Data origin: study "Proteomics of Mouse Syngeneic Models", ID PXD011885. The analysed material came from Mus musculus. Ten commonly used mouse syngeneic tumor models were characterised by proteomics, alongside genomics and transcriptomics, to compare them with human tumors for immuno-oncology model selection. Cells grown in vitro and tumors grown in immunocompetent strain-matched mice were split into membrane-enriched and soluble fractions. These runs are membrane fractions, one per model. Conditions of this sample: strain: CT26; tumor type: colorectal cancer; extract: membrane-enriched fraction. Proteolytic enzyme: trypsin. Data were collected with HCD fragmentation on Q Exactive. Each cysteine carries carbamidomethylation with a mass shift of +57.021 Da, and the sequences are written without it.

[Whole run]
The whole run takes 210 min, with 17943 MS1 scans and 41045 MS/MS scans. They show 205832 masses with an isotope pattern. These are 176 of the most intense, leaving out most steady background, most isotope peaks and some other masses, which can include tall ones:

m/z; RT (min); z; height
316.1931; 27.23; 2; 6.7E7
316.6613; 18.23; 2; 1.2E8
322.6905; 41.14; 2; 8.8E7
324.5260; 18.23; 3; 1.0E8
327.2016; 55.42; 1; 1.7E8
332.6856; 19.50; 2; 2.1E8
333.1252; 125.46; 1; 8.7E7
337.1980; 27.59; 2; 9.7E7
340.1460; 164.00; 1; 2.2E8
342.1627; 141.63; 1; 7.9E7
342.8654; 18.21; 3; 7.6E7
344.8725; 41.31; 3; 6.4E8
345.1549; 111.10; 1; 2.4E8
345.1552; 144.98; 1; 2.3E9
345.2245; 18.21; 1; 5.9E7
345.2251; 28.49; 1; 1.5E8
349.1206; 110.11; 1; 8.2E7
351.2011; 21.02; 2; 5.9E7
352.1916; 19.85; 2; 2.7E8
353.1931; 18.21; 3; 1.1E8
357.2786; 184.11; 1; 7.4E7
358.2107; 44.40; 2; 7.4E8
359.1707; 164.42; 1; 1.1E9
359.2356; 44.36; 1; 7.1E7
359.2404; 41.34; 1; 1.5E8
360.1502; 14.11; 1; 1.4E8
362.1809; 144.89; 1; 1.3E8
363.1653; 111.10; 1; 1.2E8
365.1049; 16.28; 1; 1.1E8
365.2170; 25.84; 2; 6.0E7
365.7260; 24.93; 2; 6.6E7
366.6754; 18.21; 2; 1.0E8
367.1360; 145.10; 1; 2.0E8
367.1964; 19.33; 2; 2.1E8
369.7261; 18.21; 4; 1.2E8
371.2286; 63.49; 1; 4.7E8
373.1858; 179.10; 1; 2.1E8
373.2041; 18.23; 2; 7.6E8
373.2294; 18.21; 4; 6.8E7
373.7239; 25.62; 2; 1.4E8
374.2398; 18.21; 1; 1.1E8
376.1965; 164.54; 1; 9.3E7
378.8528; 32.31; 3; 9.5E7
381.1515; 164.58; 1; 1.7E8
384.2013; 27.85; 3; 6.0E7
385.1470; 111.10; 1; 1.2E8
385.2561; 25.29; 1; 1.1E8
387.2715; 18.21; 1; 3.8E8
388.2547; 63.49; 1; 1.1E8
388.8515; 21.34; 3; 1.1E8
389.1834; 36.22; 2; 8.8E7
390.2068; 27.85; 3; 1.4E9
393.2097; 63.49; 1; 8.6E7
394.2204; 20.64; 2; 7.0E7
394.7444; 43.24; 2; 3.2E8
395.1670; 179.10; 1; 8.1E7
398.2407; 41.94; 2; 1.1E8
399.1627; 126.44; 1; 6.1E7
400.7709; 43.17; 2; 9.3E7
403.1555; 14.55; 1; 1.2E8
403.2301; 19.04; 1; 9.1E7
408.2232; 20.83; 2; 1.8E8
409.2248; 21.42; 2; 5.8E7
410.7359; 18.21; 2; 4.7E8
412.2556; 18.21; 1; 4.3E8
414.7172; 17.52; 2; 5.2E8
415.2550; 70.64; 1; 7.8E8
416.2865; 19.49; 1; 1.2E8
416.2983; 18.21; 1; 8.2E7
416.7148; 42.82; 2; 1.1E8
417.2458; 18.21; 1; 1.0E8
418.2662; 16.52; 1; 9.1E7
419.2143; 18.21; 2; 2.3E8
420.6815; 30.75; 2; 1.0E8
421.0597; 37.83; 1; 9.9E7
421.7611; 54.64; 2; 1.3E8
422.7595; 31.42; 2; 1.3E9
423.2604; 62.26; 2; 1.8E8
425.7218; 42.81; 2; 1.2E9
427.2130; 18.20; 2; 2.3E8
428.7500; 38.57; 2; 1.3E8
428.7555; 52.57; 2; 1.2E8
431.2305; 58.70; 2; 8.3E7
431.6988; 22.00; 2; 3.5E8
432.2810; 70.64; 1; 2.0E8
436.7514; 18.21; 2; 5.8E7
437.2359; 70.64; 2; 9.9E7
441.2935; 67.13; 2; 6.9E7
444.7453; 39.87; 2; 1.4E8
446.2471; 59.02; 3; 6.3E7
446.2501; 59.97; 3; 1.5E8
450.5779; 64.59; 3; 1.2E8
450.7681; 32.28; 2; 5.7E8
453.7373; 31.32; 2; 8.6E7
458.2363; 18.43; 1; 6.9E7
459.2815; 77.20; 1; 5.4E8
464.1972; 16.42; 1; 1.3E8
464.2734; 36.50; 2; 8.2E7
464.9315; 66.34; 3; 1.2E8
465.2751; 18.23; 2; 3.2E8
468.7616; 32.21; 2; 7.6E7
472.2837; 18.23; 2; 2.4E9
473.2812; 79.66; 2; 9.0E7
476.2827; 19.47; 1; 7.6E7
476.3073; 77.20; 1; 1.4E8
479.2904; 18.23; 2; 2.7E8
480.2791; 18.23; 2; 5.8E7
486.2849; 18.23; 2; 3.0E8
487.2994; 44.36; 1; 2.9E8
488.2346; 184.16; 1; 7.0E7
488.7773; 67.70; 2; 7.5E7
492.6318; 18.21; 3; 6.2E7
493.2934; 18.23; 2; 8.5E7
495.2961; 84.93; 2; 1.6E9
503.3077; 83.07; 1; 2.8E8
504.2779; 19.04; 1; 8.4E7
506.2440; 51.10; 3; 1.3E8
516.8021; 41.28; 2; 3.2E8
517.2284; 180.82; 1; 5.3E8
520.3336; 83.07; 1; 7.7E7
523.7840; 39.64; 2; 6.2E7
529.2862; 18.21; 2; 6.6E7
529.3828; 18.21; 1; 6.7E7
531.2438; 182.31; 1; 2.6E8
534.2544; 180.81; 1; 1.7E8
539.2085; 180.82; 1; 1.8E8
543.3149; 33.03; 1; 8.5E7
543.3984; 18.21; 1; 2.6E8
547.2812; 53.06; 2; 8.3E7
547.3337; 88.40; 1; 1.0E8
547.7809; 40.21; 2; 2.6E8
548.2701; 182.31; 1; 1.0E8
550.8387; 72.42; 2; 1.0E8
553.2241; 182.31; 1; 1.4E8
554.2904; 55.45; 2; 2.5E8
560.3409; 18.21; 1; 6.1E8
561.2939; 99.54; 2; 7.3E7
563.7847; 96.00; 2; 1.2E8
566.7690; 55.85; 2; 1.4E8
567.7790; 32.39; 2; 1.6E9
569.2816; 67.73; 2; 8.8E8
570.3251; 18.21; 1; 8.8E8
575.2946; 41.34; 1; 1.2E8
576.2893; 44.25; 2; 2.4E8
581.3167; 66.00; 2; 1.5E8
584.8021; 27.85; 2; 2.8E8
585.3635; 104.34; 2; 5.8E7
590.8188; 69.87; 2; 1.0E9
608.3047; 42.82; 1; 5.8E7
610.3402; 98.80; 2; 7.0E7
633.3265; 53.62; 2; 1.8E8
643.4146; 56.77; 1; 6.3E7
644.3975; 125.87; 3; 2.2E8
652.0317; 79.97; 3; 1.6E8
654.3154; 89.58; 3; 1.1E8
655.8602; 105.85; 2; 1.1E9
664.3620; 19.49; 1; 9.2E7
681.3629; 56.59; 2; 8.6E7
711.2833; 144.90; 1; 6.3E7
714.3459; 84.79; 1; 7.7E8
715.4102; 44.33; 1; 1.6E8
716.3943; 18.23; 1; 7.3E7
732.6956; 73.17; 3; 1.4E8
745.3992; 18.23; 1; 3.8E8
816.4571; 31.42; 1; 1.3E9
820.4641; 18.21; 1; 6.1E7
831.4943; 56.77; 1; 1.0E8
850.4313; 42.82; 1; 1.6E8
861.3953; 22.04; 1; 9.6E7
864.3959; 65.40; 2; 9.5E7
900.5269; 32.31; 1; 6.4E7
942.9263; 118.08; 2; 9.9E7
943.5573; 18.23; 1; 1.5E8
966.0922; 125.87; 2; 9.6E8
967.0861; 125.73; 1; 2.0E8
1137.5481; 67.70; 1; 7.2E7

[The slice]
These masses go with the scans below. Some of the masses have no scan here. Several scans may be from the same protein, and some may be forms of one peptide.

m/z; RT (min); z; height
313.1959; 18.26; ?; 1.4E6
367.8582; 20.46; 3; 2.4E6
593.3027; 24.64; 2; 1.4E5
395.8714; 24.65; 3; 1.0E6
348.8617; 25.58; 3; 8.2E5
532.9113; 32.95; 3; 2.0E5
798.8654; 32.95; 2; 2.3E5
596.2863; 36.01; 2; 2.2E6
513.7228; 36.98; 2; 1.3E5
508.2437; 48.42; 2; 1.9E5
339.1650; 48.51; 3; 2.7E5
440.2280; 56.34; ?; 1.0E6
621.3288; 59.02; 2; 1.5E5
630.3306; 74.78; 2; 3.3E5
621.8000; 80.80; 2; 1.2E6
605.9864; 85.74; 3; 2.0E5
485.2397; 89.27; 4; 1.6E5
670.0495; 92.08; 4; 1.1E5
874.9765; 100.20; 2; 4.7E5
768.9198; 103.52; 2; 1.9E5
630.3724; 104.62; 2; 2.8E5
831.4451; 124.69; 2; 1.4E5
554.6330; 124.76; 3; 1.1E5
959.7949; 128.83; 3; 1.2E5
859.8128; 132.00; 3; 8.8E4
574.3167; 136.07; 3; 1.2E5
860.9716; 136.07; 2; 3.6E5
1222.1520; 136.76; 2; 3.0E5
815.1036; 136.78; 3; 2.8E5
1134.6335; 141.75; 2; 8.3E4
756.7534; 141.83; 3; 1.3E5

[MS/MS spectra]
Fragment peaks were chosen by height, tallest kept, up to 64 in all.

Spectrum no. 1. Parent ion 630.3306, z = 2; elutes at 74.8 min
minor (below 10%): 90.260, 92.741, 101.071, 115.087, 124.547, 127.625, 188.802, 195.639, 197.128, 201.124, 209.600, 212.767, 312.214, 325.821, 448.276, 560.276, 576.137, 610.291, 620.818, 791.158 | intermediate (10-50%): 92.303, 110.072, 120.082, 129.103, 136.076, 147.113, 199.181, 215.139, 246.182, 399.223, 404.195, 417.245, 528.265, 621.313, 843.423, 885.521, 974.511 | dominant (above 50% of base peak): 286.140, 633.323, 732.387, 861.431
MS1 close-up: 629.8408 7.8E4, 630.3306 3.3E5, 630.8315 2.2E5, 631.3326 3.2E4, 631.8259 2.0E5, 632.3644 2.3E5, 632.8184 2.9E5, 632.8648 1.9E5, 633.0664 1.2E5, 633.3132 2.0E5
Top candidate: GDLLEVTDGNVK (very high)
Source protein: N-alpha-acetyltransferase 25, NatB auxiliary subunit (Naa25, Q8BWZ3)
Assignments:
129.10,y1-H2O
147.11,y1
201.12,int VT
246.18,y2
286.14,b3
399.22,b4
417.25,y4
528.27,b5
633.32,y6
732.39,y7
861.43,y8
974.51,y9

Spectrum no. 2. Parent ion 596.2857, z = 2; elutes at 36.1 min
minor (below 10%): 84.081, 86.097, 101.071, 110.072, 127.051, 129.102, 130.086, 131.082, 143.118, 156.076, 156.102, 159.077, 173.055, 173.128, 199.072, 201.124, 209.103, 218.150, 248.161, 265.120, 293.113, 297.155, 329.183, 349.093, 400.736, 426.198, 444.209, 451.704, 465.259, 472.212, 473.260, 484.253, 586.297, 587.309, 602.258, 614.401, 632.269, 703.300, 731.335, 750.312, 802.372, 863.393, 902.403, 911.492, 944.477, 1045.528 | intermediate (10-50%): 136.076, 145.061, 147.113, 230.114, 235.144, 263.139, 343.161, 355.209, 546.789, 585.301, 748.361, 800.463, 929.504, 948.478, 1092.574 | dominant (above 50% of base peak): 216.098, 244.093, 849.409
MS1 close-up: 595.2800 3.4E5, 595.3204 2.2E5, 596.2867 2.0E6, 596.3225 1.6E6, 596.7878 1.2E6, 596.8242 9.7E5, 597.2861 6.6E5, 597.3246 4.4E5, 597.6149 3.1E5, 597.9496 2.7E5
Top candidate: SAAVIEQGECK (high)
Source protein: PH-interacting protein (Phip, Q8VDD9)
Assignments:
84.08,immonium K-NH3
86.10,immonium L/I
101.07,immonium Q
129.10,y1-H2O
130.09,y1-NH3
131.08,a2
147.11,y1
159.08,b2
230.11,b3
329.18,b4
750.31,y6
863.39,y7
Likely co-fragmented peptide: VYEGERPLTK, charge 2, m/z 596.32; its peaks: y2 248.16, b2 263.14, y5 614.40, y7 800.46, y8 929.50, b9 1045.53, y9 1092.57

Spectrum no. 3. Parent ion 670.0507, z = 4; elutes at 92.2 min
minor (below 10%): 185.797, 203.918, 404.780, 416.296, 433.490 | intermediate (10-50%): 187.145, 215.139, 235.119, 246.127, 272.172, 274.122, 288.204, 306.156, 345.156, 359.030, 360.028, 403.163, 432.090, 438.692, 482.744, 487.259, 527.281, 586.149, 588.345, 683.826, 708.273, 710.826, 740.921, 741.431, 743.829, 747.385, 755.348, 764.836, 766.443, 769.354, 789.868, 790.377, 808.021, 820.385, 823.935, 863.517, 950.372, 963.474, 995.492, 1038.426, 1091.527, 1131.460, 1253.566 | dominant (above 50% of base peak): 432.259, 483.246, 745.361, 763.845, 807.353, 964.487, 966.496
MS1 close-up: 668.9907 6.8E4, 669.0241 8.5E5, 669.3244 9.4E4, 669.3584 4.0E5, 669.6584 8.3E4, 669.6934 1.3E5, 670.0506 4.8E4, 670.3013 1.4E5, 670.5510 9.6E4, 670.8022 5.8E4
Top candidate: KGDEYDVCAICLEEYEDGDKLR (high)
Source protein: E3 ubiquitin-protein ligase RNF13 (Rnf13, O54965)
Assignments:
288.20,y2
403.16,int CLE
416.30,y3
588.35,y5
683.83,y11^2+
708.27,b6
763.85,y12^2+
807.35,b7
820.39,y13^2+
950.37,b8-NH3
995.49,y8
1038.43,b9
1131.46,b19^2+
1253.57,y10

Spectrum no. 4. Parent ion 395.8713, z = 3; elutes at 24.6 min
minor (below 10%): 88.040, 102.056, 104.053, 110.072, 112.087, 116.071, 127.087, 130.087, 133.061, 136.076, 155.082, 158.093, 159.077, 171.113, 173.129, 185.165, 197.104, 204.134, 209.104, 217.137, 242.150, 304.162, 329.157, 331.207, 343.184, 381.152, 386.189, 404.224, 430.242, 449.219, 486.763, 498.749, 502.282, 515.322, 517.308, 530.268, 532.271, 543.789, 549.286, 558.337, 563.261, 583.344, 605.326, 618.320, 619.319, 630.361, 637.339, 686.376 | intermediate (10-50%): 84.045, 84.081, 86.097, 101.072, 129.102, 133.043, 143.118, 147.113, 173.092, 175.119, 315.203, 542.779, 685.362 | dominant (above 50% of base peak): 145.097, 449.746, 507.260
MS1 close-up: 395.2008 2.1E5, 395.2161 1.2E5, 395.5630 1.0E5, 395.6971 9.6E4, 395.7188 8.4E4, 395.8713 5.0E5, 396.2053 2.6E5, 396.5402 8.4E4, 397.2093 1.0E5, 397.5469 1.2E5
Top candidate: TADGRPQEVGR (very high)
Source protein: Integrin alpha-5 (Itga5, P11688)
Assignments:
84.05,immonium E-H2O
88.04,immonium D
101.07,immonium Q
102.06,immonium E
112.09,immonium R-NH3
145.10,a2
155.08,b2-H2O
158.09,y1-NH3
173.09,b2
175.12,y1
329.16,int DGR
331.21,y3
343.18,y6^2+
449.75,y8^2+
498.75,y9-NH3^2+
507.26,y9^2+
542.78,y10^2+
685.36,y6

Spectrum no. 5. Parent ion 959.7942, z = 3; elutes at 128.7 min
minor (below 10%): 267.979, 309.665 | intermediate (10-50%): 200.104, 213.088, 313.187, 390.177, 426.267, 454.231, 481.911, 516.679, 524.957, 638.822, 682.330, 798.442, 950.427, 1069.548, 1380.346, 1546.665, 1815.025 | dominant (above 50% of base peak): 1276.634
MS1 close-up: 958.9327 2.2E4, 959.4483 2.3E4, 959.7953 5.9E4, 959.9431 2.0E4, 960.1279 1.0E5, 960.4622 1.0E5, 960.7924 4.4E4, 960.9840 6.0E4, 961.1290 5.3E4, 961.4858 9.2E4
Top candidate: AQILLDCGEDNICVPDLQLDVYGEK (low)
Source protein: Integrin alpha-5 (Itga5, P11688), if the peptide is right
Assignments:
200.10,b2
213.09,int PD
313.19,b3
426.27,b4
454.23,int PDLQ
638.82,y11^2+
1276.63,y11

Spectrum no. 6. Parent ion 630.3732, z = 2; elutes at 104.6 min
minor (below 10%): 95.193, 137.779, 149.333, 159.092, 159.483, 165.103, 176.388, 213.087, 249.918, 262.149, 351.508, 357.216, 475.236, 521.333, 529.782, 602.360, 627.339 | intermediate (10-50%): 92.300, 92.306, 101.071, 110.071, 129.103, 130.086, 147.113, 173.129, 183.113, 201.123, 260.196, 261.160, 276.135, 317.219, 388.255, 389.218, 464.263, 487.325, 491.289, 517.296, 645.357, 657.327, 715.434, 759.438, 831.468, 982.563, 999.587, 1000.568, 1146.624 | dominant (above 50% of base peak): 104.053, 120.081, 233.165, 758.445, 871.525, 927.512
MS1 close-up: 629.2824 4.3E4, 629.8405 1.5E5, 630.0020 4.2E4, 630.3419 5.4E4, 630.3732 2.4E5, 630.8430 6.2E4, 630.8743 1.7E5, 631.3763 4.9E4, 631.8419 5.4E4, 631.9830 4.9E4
Top candidate: IFQLLQEAGIK (very high)
Source protein: Bifunctional phosphoribosylaminoimidazole carboxylase/phosphoribosylaminoimidazole succinocarboxamide synthetase (Paics, Q9DCL9)
Assignments:
101.07,immonium Q
120.08,immonium F
129.10,y1-H2O
130.09,y1-NH3
147.11,y1
233.17,a2
260.20,y2
261.16,b2
276.14,int FQ
317.22,y3
388.26,y4
389.22,b3
491.29,y9-H2O^2+
517.30,y5
627.34,y6-H2O
645.36,y6
758.45,y7
871.53,y8
982.56,y9-NH3
999.59,y9

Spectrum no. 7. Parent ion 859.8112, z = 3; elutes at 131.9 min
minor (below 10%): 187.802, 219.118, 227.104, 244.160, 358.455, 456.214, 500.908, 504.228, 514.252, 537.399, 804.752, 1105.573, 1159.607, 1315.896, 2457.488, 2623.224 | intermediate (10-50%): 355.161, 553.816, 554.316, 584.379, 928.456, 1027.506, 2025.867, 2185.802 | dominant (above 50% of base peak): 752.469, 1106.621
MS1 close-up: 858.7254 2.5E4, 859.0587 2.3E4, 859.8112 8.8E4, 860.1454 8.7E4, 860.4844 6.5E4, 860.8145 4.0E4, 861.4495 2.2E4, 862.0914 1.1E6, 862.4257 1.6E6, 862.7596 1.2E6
Top candidate: TVPVFESVEASVLLPEQPAPALGVK (low)
Source protein: Transducin beta-like protein 3 (Tbl3, Q8C4J7), if the peptide is right
Assignments:
227.10,int PE
355.16,int PEQ
553.82,y11^2+
554.32,y11^2+ isotope
584.38,y6
752.47,y8
1106.62,y11

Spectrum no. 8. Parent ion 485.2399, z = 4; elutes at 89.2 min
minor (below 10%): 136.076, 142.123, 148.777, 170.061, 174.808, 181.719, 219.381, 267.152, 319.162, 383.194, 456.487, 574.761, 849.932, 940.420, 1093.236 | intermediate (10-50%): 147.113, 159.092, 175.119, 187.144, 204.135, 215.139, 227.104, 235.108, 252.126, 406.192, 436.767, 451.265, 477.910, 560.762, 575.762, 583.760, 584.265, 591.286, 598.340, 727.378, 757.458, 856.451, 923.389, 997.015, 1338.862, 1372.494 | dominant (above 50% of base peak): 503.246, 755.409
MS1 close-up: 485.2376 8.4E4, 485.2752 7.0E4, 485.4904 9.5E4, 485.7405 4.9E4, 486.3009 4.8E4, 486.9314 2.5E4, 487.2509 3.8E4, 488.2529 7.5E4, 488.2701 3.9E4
Top candidate: QFHFHGWPEVGIPSDGK (high)
Source protein: Receptor-type tyrosine-protein phosphatase alpha (Ptpra, P18052)
Assignments:
147.11,y1
159.09,immonium W
204.14,y2
252.13,y5^2+
319.16,y3
383.19,int PEVG
406.19,y4
503.25,y5
574.76,b9-H2O^2+
583.76,b9^2+
584.27,b9^2+ isotope
923.39,b7-NH3
940.42,b7

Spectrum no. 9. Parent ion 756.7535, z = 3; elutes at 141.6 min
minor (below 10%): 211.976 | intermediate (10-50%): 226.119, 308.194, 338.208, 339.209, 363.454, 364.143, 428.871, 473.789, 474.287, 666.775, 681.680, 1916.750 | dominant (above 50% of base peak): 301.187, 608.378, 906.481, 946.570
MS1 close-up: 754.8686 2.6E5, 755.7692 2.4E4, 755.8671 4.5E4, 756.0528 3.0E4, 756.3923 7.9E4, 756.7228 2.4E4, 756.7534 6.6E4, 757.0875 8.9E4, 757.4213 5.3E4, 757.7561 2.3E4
Top candidate: (-17.03)-QILLGPNTGLSGGMPGALPPLPGK (low)
Source protein: Mitochondrial import receptor subunit TOM22 homolog (Tomm22, Q9CPQ3), if the peptide is right
Assignments:
226.12,int PGA
301.19,y3
338.21,b3
473.79,y10^2+
608.38,y6
946.57,y10

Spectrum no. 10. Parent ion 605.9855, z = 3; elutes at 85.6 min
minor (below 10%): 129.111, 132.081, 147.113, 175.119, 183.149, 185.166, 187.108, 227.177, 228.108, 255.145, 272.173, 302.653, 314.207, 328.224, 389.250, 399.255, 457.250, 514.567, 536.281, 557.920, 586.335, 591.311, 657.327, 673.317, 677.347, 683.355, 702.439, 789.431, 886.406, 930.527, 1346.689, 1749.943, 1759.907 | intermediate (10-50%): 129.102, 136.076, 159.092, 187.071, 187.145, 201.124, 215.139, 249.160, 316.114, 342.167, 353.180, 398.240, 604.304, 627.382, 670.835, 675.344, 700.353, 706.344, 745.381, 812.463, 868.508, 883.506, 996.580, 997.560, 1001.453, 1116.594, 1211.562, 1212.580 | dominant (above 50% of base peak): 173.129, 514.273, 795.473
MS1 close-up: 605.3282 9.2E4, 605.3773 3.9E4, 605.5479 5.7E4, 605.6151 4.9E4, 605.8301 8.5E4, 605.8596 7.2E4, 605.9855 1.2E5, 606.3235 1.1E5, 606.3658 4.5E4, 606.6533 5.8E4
Top candidate: SLIYKPLDGEWGANPR (very high)
Source protein: PH-interacting protein (Phip, Q8VDD9)
Assignments:
136.08,immonium Y
159.09,immonium W
173.13,a2
175.12,y1
201.12,b2
255.15,y2-NH3
272.17,y2
314.21,b3
342.17,y6-NH3^2+
399.26,b7-H2O^2+
457.25,y4
514.27,y5
700.35,y6
886.41,y8
930.53,b8
1001.45,y9
1116.59,b10
1211.56,y11

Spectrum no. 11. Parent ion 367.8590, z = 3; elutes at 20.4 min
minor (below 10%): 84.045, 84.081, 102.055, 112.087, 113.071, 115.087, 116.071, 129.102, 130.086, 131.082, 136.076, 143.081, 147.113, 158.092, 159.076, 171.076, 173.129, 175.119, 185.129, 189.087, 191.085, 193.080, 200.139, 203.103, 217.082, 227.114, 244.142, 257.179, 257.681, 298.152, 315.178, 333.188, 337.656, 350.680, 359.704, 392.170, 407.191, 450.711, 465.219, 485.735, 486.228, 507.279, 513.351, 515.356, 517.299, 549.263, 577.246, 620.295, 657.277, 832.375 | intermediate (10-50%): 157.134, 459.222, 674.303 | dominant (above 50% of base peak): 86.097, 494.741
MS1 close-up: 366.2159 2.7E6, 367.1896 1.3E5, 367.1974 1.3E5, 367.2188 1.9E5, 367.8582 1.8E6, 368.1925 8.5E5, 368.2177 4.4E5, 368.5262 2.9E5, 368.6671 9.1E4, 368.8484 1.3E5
Top candidate: IASRPGQCGR (very high)
Source protein: Small ribosomal subunit protein eS8 (Rps8, P62242)
Assignments:
84.05,immonium Q-NH3
86.10,immonium L/I
112.09,immonium R-NH3
131.08,int AS-CO
157.13,a2
158.09,y1-NH3
159.08,int AS
175.12,y1
185.13,b2
244.14,int SR
315.18,int ASR
337.66,y6^2+
392.17,y3
407.19,y7-NH3^2+
450.71,y8-NH3^2+
459.22,y8^2+
485.74,y9-H2O^2+
486.23,y9-NH3^2+
494.74,y9^2+
577.25,y5
657.28,y6-NH3
674.30,y6

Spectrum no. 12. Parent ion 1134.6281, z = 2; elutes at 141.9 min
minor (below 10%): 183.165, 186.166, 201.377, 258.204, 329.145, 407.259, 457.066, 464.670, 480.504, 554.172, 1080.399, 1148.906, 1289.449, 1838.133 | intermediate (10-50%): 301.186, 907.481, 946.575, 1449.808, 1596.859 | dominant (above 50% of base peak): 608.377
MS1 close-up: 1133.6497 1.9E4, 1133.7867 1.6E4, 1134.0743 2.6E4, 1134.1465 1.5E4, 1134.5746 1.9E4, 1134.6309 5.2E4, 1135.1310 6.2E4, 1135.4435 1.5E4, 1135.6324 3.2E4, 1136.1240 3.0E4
Top candidate: (-17.03)-QILLGPNTGLSGGMPGALPPLPGK (low)
Source protein: Mitochondrial import receptor subunit TOM22 homolog (Tomm22, Q9CPQ3), if the peptide is right
Assignments:
301.19,y3
608.38,y6
946.58,y10

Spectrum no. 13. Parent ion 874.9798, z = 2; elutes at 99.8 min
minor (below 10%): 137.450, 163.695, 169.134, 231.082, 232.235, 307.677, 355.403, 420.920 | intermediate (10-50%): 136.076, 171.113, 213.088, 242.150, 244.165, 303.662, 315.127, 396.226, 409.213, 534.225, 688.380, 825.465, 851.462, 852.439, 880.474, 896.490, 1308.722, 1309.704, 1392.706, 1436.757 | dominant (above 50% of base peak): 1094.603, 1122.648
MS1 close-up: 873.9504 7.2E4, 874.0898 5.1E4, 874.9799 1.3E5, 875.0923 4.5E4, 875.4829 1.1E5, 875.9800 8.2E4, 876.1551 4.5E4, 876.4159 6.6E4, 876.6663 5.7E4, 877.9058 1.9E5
Top candidate: VAAAGAGEPLSPEELLPK (high)
Source protein: Mitochondrial import receptor subunit TOM22 homolog (Tomm22, Q9CPQ3)
Assignments:
171.11,b2
242.15,b3
244.17,y2
825.47,y7
1122.65,y10
1308.72,y12
1392.71,b15
1436.76,y14

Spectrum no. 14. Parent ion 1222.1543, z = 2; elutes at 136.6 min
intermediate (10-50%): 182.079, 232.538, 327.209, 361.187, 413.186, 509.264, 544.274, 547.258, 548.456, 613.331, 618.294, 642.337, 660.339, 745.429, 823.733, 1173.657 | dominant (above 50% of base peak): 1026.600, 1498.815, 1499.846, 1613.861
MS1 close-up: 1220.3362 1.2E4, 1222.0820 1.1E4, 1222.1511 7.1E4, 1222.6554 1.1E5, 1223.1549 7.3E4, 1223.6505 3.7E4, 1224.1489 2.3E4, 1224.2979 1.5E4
Top candidate: IAAFADAAVDPIDFPLAPAYAVPK (high)
Source protein: Acetyl-CoA acetyltransferase, mitochondrial (Acat1, Q8QZT1)
Assignments:
361.19,int AAFA
642.34,b7-H2O
660.34,b7
745.43,y7
1026.60,y10
1173.66,y11
1498.82,y14
1613.86,y15

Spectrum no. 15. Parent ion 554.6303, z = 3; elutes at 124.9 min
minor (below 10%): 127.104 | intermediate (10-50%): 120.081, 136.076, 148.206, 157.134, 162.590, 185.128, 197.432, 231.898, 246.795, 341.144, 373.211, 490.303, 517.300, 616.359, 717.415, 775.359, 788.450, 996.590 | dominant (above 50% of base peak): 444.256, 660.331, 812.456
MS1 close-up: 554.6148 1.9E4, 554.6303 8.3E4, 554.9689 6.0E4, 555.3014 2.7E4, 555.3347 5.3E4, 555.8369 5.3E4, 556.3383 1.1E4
Top candidate: ALSPQDYVATVADALK (high)
Source protein: Solute carrier family 12 member 9 (Slc12a9, Q99MR3)
Assignments:
136.08,immonium Y
157.13,a2
185.13,b2
341.14,int PQD
444.26,y9^2+
517.30,y5
616.36,y6
717.42,y7
775.36,b7
788.45,y8

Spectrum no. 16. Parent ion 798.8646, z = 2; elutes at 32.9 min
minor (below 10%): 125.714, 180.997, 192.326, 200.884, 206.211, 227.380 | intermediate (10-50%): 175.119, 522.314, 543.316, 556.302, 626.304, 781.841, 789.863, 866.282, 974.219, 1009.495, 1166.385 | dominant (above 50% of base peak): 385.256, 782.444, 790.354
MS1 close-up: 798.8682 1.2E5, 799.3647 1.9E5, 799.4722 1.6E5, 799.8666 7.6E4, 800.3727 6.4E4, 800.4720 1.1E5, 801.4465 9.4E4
Top candidate: QENSEQNNMHPIR (high)
Source protein: PH-interacting protein (Phip, Q8VDD9)
Assignments:
175.12,y1
385.26,y3
522.31,y4
789.86,prec-H2O^2+
790.35,prec-NH3^2+
1009.50,y8

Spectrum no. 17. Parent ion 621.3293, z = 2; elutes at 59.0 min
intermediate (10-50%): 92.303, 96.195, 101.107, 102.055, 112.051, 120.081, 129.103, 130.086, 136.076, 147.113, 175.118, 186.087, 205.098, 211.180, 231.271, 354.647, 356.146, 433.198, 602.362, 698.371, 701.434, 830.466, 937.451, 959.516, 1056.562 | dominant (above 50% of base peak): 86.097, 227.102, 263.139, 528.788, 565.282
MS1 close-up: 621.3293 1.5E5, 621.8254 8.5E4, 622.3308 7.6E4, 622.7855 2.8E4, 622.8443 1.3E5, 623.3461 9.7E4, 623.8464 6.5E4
Top candidate: ANPEEVTQVVR (very high)
Source protein: 3'-5' exoribonuclease HELZ2 (Helz2, E9QAM5)
Assignments:
102.06,immonium E
175.12,y1
186.09,b2
356.15,int PEE
528.79,y9^2+
602.36,y5
701.43,y6
830.47,y7
959.52,y8
1056.56,y9

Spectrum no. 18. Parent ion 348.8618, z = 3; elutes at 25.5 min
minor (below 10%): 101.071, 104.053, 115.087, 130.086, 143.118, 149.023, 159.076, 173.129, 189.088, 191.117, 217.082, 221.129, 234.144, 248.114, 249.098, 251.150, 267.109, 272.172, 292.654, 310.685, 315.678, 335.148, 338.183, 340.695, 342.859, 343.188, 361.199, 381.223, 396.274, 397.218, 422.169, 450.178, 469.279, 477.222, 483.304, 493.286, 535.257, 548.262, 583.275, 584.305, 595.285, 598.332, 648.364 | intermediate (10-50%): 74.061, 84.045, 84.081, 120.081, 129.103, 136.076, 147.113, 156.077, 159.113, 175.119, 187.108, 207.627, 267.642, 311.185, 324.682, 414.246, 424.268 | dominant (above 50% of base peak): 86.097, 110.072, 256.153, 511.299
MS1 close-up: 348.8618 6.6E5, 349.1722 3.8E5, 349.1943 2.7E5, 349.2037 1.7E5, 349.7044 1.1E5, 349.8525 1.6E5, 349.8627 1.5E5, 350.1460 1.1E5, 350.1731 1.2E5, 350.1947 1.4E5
Top candidate: RPGLSHLQH (very high)
Source protein: STEAP1 protein (Steap1, Q9CWR7)
Assignments:
84.05,immonium Q-NH3
86.10,immonium L/I
101.07,immonium Q
110.07,immonium H
156.08,y1
251.15,int HL
256.15,b5^2+
267.11,y2-NH3
267.64,y4^2+
311.19,b3
315.68,b6-H2O^2+
324.68,b6^2+
338.18,int LSH
342.86,prec-H2O^3+
343.19,prec-NH3^3+
381.22,b7^2+
396.27,a4
397.22,y3
424.27,b4
483.30,a5
493.29,b5-H2O
511.30,b5
648.36,b6

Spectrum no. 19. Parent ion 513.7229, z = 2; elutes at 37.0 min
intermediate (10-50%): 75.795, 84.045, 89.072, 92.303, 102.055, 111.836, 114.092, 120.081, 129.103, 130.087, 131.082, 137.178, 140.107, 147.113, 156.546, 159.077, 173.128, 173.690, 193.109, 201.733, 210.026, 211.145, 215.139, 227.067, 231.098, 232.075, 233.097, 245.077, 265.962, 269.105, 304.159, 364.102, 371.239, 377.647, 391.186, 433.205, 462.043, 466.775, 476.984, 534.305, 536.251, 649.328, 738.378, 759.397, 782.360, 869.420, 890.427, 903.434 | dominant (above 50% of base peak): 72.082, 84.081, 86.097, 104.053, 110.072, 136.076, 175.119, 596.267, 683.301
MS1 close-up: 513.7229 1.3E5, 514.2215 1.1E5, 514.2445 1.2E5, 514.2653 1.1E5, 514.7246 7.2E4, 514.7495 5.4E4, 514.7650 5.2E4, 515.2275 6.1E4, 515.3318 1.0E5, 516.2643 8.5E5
Top candidate: EDVSYEER (very high)
Source protein: Heme-binding protein 1 (Hebp1, Q9R257)
Assignments:
72.08,immonium V
84.05,immonium E-H2O
102.06,a1
136.08,immonium Y
175.12,y1
227.07,b2-H2O
245.08,b2
304.16,y2
433.21,y3
596.27,y4
683.30,y5
782.36,y6

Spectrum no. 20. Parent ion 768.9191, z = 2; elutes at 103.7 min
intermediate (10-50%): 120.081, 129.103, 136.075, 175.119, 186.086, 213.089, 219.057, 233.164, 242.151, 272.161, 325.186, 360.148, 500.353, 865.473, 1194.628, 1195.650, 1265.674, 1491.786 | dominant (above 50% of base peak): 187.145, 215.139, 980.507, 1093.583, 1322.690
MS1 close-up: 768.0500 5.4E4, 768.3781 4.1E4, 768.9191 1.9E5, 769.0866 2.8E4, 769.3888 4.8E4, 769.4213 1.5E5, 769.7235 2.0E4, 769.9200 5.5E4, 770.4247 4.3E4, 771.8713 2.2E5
Top candidate: TLGATIDSYDVIIR (very high)
Source protein: Type 2 lactosamine alpha-2,3-sialyltransferase (St3gal6, Q8VIB3)
Assignments:
136.08,immonium Y
175.12,y1
187.15,a2
215.14,b2
242.15,int LGA
272.16,b3
325.19,b4-H2O
500.35,y4
865.47,y7
980.51,y8
1093.58,y9
1194.63,y10
1265.67,y11
1322.69,y12

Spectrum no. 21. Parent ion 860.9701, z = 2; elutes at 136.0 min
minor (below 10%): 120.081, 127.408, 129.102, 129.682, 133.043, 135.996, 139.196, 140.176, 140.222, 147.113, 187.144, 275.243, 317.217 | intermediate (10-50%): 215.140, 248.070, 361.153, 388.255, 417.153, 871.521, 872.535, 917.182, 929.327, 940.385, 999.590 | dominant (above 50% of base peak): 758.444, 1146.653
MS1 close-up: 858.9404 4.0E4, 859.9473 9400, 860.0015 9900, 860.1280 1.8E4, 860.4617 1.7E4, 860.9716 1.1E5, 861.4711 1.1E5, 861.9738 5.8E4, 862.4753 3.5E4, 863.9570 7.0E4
Relative to scan 6, this peptide measures about 461.19 Da heavier. Shared peaks include that scan's y1, y3, y4, y7, y8 and y9.
Top candidate: ITSCIFQLLQEAGIK (very high)
Source protein: Bifunctional phosphoribosylaminoimidazole carboxylase/phosphoribosylaminoimidazole succinocarboxamide synthetase (Paics, Q9DCL9)
Assignments:
120.08,immonium F
129.10,y1-H2O
133.04,immonium C(cam)
147.11,y1
187.14,a2
215.14,b2
248.07,int SC
317.22,y3
361.15,int SCI
388.26,y4
758.44,y7
871.52,y8
999.59,y9
1146.65,y10

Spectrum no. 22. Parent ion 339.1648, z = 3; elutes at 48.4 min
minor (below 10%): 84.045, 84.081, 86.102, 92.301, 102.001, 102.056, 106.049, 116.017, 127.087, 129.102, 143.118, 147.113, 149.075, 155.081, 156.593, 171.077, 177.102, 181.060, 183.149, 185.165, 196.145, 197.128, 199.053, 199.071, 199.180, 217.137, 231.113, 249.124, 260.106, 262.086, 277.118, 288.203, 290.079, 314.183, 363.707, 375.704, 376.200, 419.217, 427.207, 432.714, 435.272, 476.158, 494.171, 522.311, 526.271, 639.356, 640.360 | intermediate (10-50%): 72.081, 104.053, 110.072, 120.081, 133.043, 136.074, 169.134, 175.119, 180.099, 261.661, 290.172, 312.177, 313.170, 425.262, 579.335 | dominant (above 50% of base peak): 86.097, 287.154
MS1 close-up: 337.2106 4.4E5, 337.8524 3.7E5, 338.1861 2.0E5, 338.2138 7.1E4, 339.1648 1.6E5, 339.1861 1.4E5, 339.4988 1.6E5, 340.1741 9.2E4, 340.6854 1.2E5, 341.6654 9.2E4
Top candidate: CEFGPLHR (very high)
Source protein: Integrin alpha-5 (Itga5, P11688)
Assignments:
84.05,immonium E-H2O
86.10,immonium L/I
102.06,immonium E
110.07,immonium H
120.08,immonium F
127.09,int GP-CO
133.04,a1
155.08,int GP
156.59,y2^2+
175.12,y1
249.12,int EF-CO
261.66,y4^2+
262.09,a2
277.12,int EF
290.08,b2
290.17,y5^2+
312.18,y2
363.71,y6^2+
419.22,y7-H2O^2+
425.26,y3
476.16,b4-H2O
494.17,b4
522.31,y4
579.34,y5

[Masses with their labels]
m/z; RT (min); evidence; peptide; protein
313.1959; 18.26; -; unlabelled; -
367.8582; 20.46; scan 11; IASRPGQCGR; Rps8
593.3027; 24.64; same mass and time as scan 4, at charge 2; TADGRPQEVGR; Itga5
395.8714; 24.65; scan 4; TADGRPQEVGR; Itga5
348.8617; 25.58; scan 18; RPGLSHLQH; Steap1
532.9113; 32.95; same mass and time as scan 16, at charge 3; QENSEQNNMHPIR; Phip
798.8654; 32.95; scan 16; QENSEQNNMHPIR; Phip
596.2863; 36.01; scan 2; SAAVIEQGECK; Phip
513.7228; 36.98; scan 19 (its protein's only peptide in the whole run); EDVSYEER; Hebp1 (rests on one peptide)
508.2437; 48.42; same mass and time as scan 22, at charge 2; CEFGPLHR; Itga5
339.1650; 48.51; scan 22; CEFGPLHR; Itga5
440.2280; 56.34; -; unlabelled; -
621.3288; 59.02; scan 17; ANPEEVTQVVR; Helz2
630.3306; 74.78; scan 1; GDLLEVTDGNVK; Naa25
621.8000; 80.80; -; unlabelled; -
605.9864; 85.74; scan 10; SLIYKPLDGEWGANPR; Phip
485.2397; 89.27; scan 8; QFHFHGWPEVGIPSDGK; Ptpra
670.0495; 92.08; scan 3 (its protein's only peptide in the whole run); KGDEYDVCAICLEEYEDGDKLR; Rnf13 (rests on one peptide)
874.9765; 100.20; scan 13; VAAAGAGEPLSPEELLPK; Tomm22
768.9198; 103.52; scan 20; TLGATIDSYDVIIR; St3gal6
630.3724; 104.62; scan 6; IFQLLQEAGIK; Paics
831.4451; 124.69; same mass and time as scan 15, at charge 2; ALSPQDYVATVADALK; Slc12a9
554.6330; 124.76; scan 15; ALSPQDYVATVADALK; Slc12a9
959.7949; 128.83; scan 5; AQILLDCGEDNICVPDLQLDVYGEK (uncertain); Itga5, if the peptide is right
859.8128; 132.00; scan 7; TVPVFESVEASVLLPEQPAPALGVK (uncertain); Tbl3, if the peptide is right
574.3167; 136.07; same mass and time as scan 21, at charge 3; ITSCIFQLLQEAGIK; Paics
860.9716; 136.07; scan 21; ITSCIFQLLQEAGIK; Paics
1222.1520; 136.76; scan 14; IAAFADAAVDPIDFPLAPAYAVPK; Acat1
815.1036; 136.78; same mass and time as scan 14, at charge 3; IAAFADAAVDPIDFPLAPAYAVPK; Acat1
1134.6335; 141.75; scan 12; (-17.03)-QILLGPNTGLSGGMPGALPPLPGK (uncertain); Tomm22, if the peptide is right
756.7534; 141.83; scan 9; (-17.03)-QILLGPNTGLSGGMPGALPPLPGK (uncertain); Tomm22, if the peptide is right

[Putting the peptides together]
- Scans 2, 10 and 16: 3 peptides of PH-interacting protein (Phip, Q8VDD9). These scans cover residues 1146-1161, 1603-1613 and 1671-1683 of its 1821 residues.
- Scans 4 and 22: 2 peptides of Integrin alpha-5 (Itga5, P11688). These scans cover residues 357-367 and 925-932 of its 1053 residues. Scan 5 may belong here too.
- Scans 6 and 21: 2 peptides of Bifunctional phosphoribosylaminoimidazole carboxylase/phosphoribosylaminoimidazole succinocarboxamide synthetase (Paics, Q9DCL9). These scans cover residues 60-74 of its 425 residues.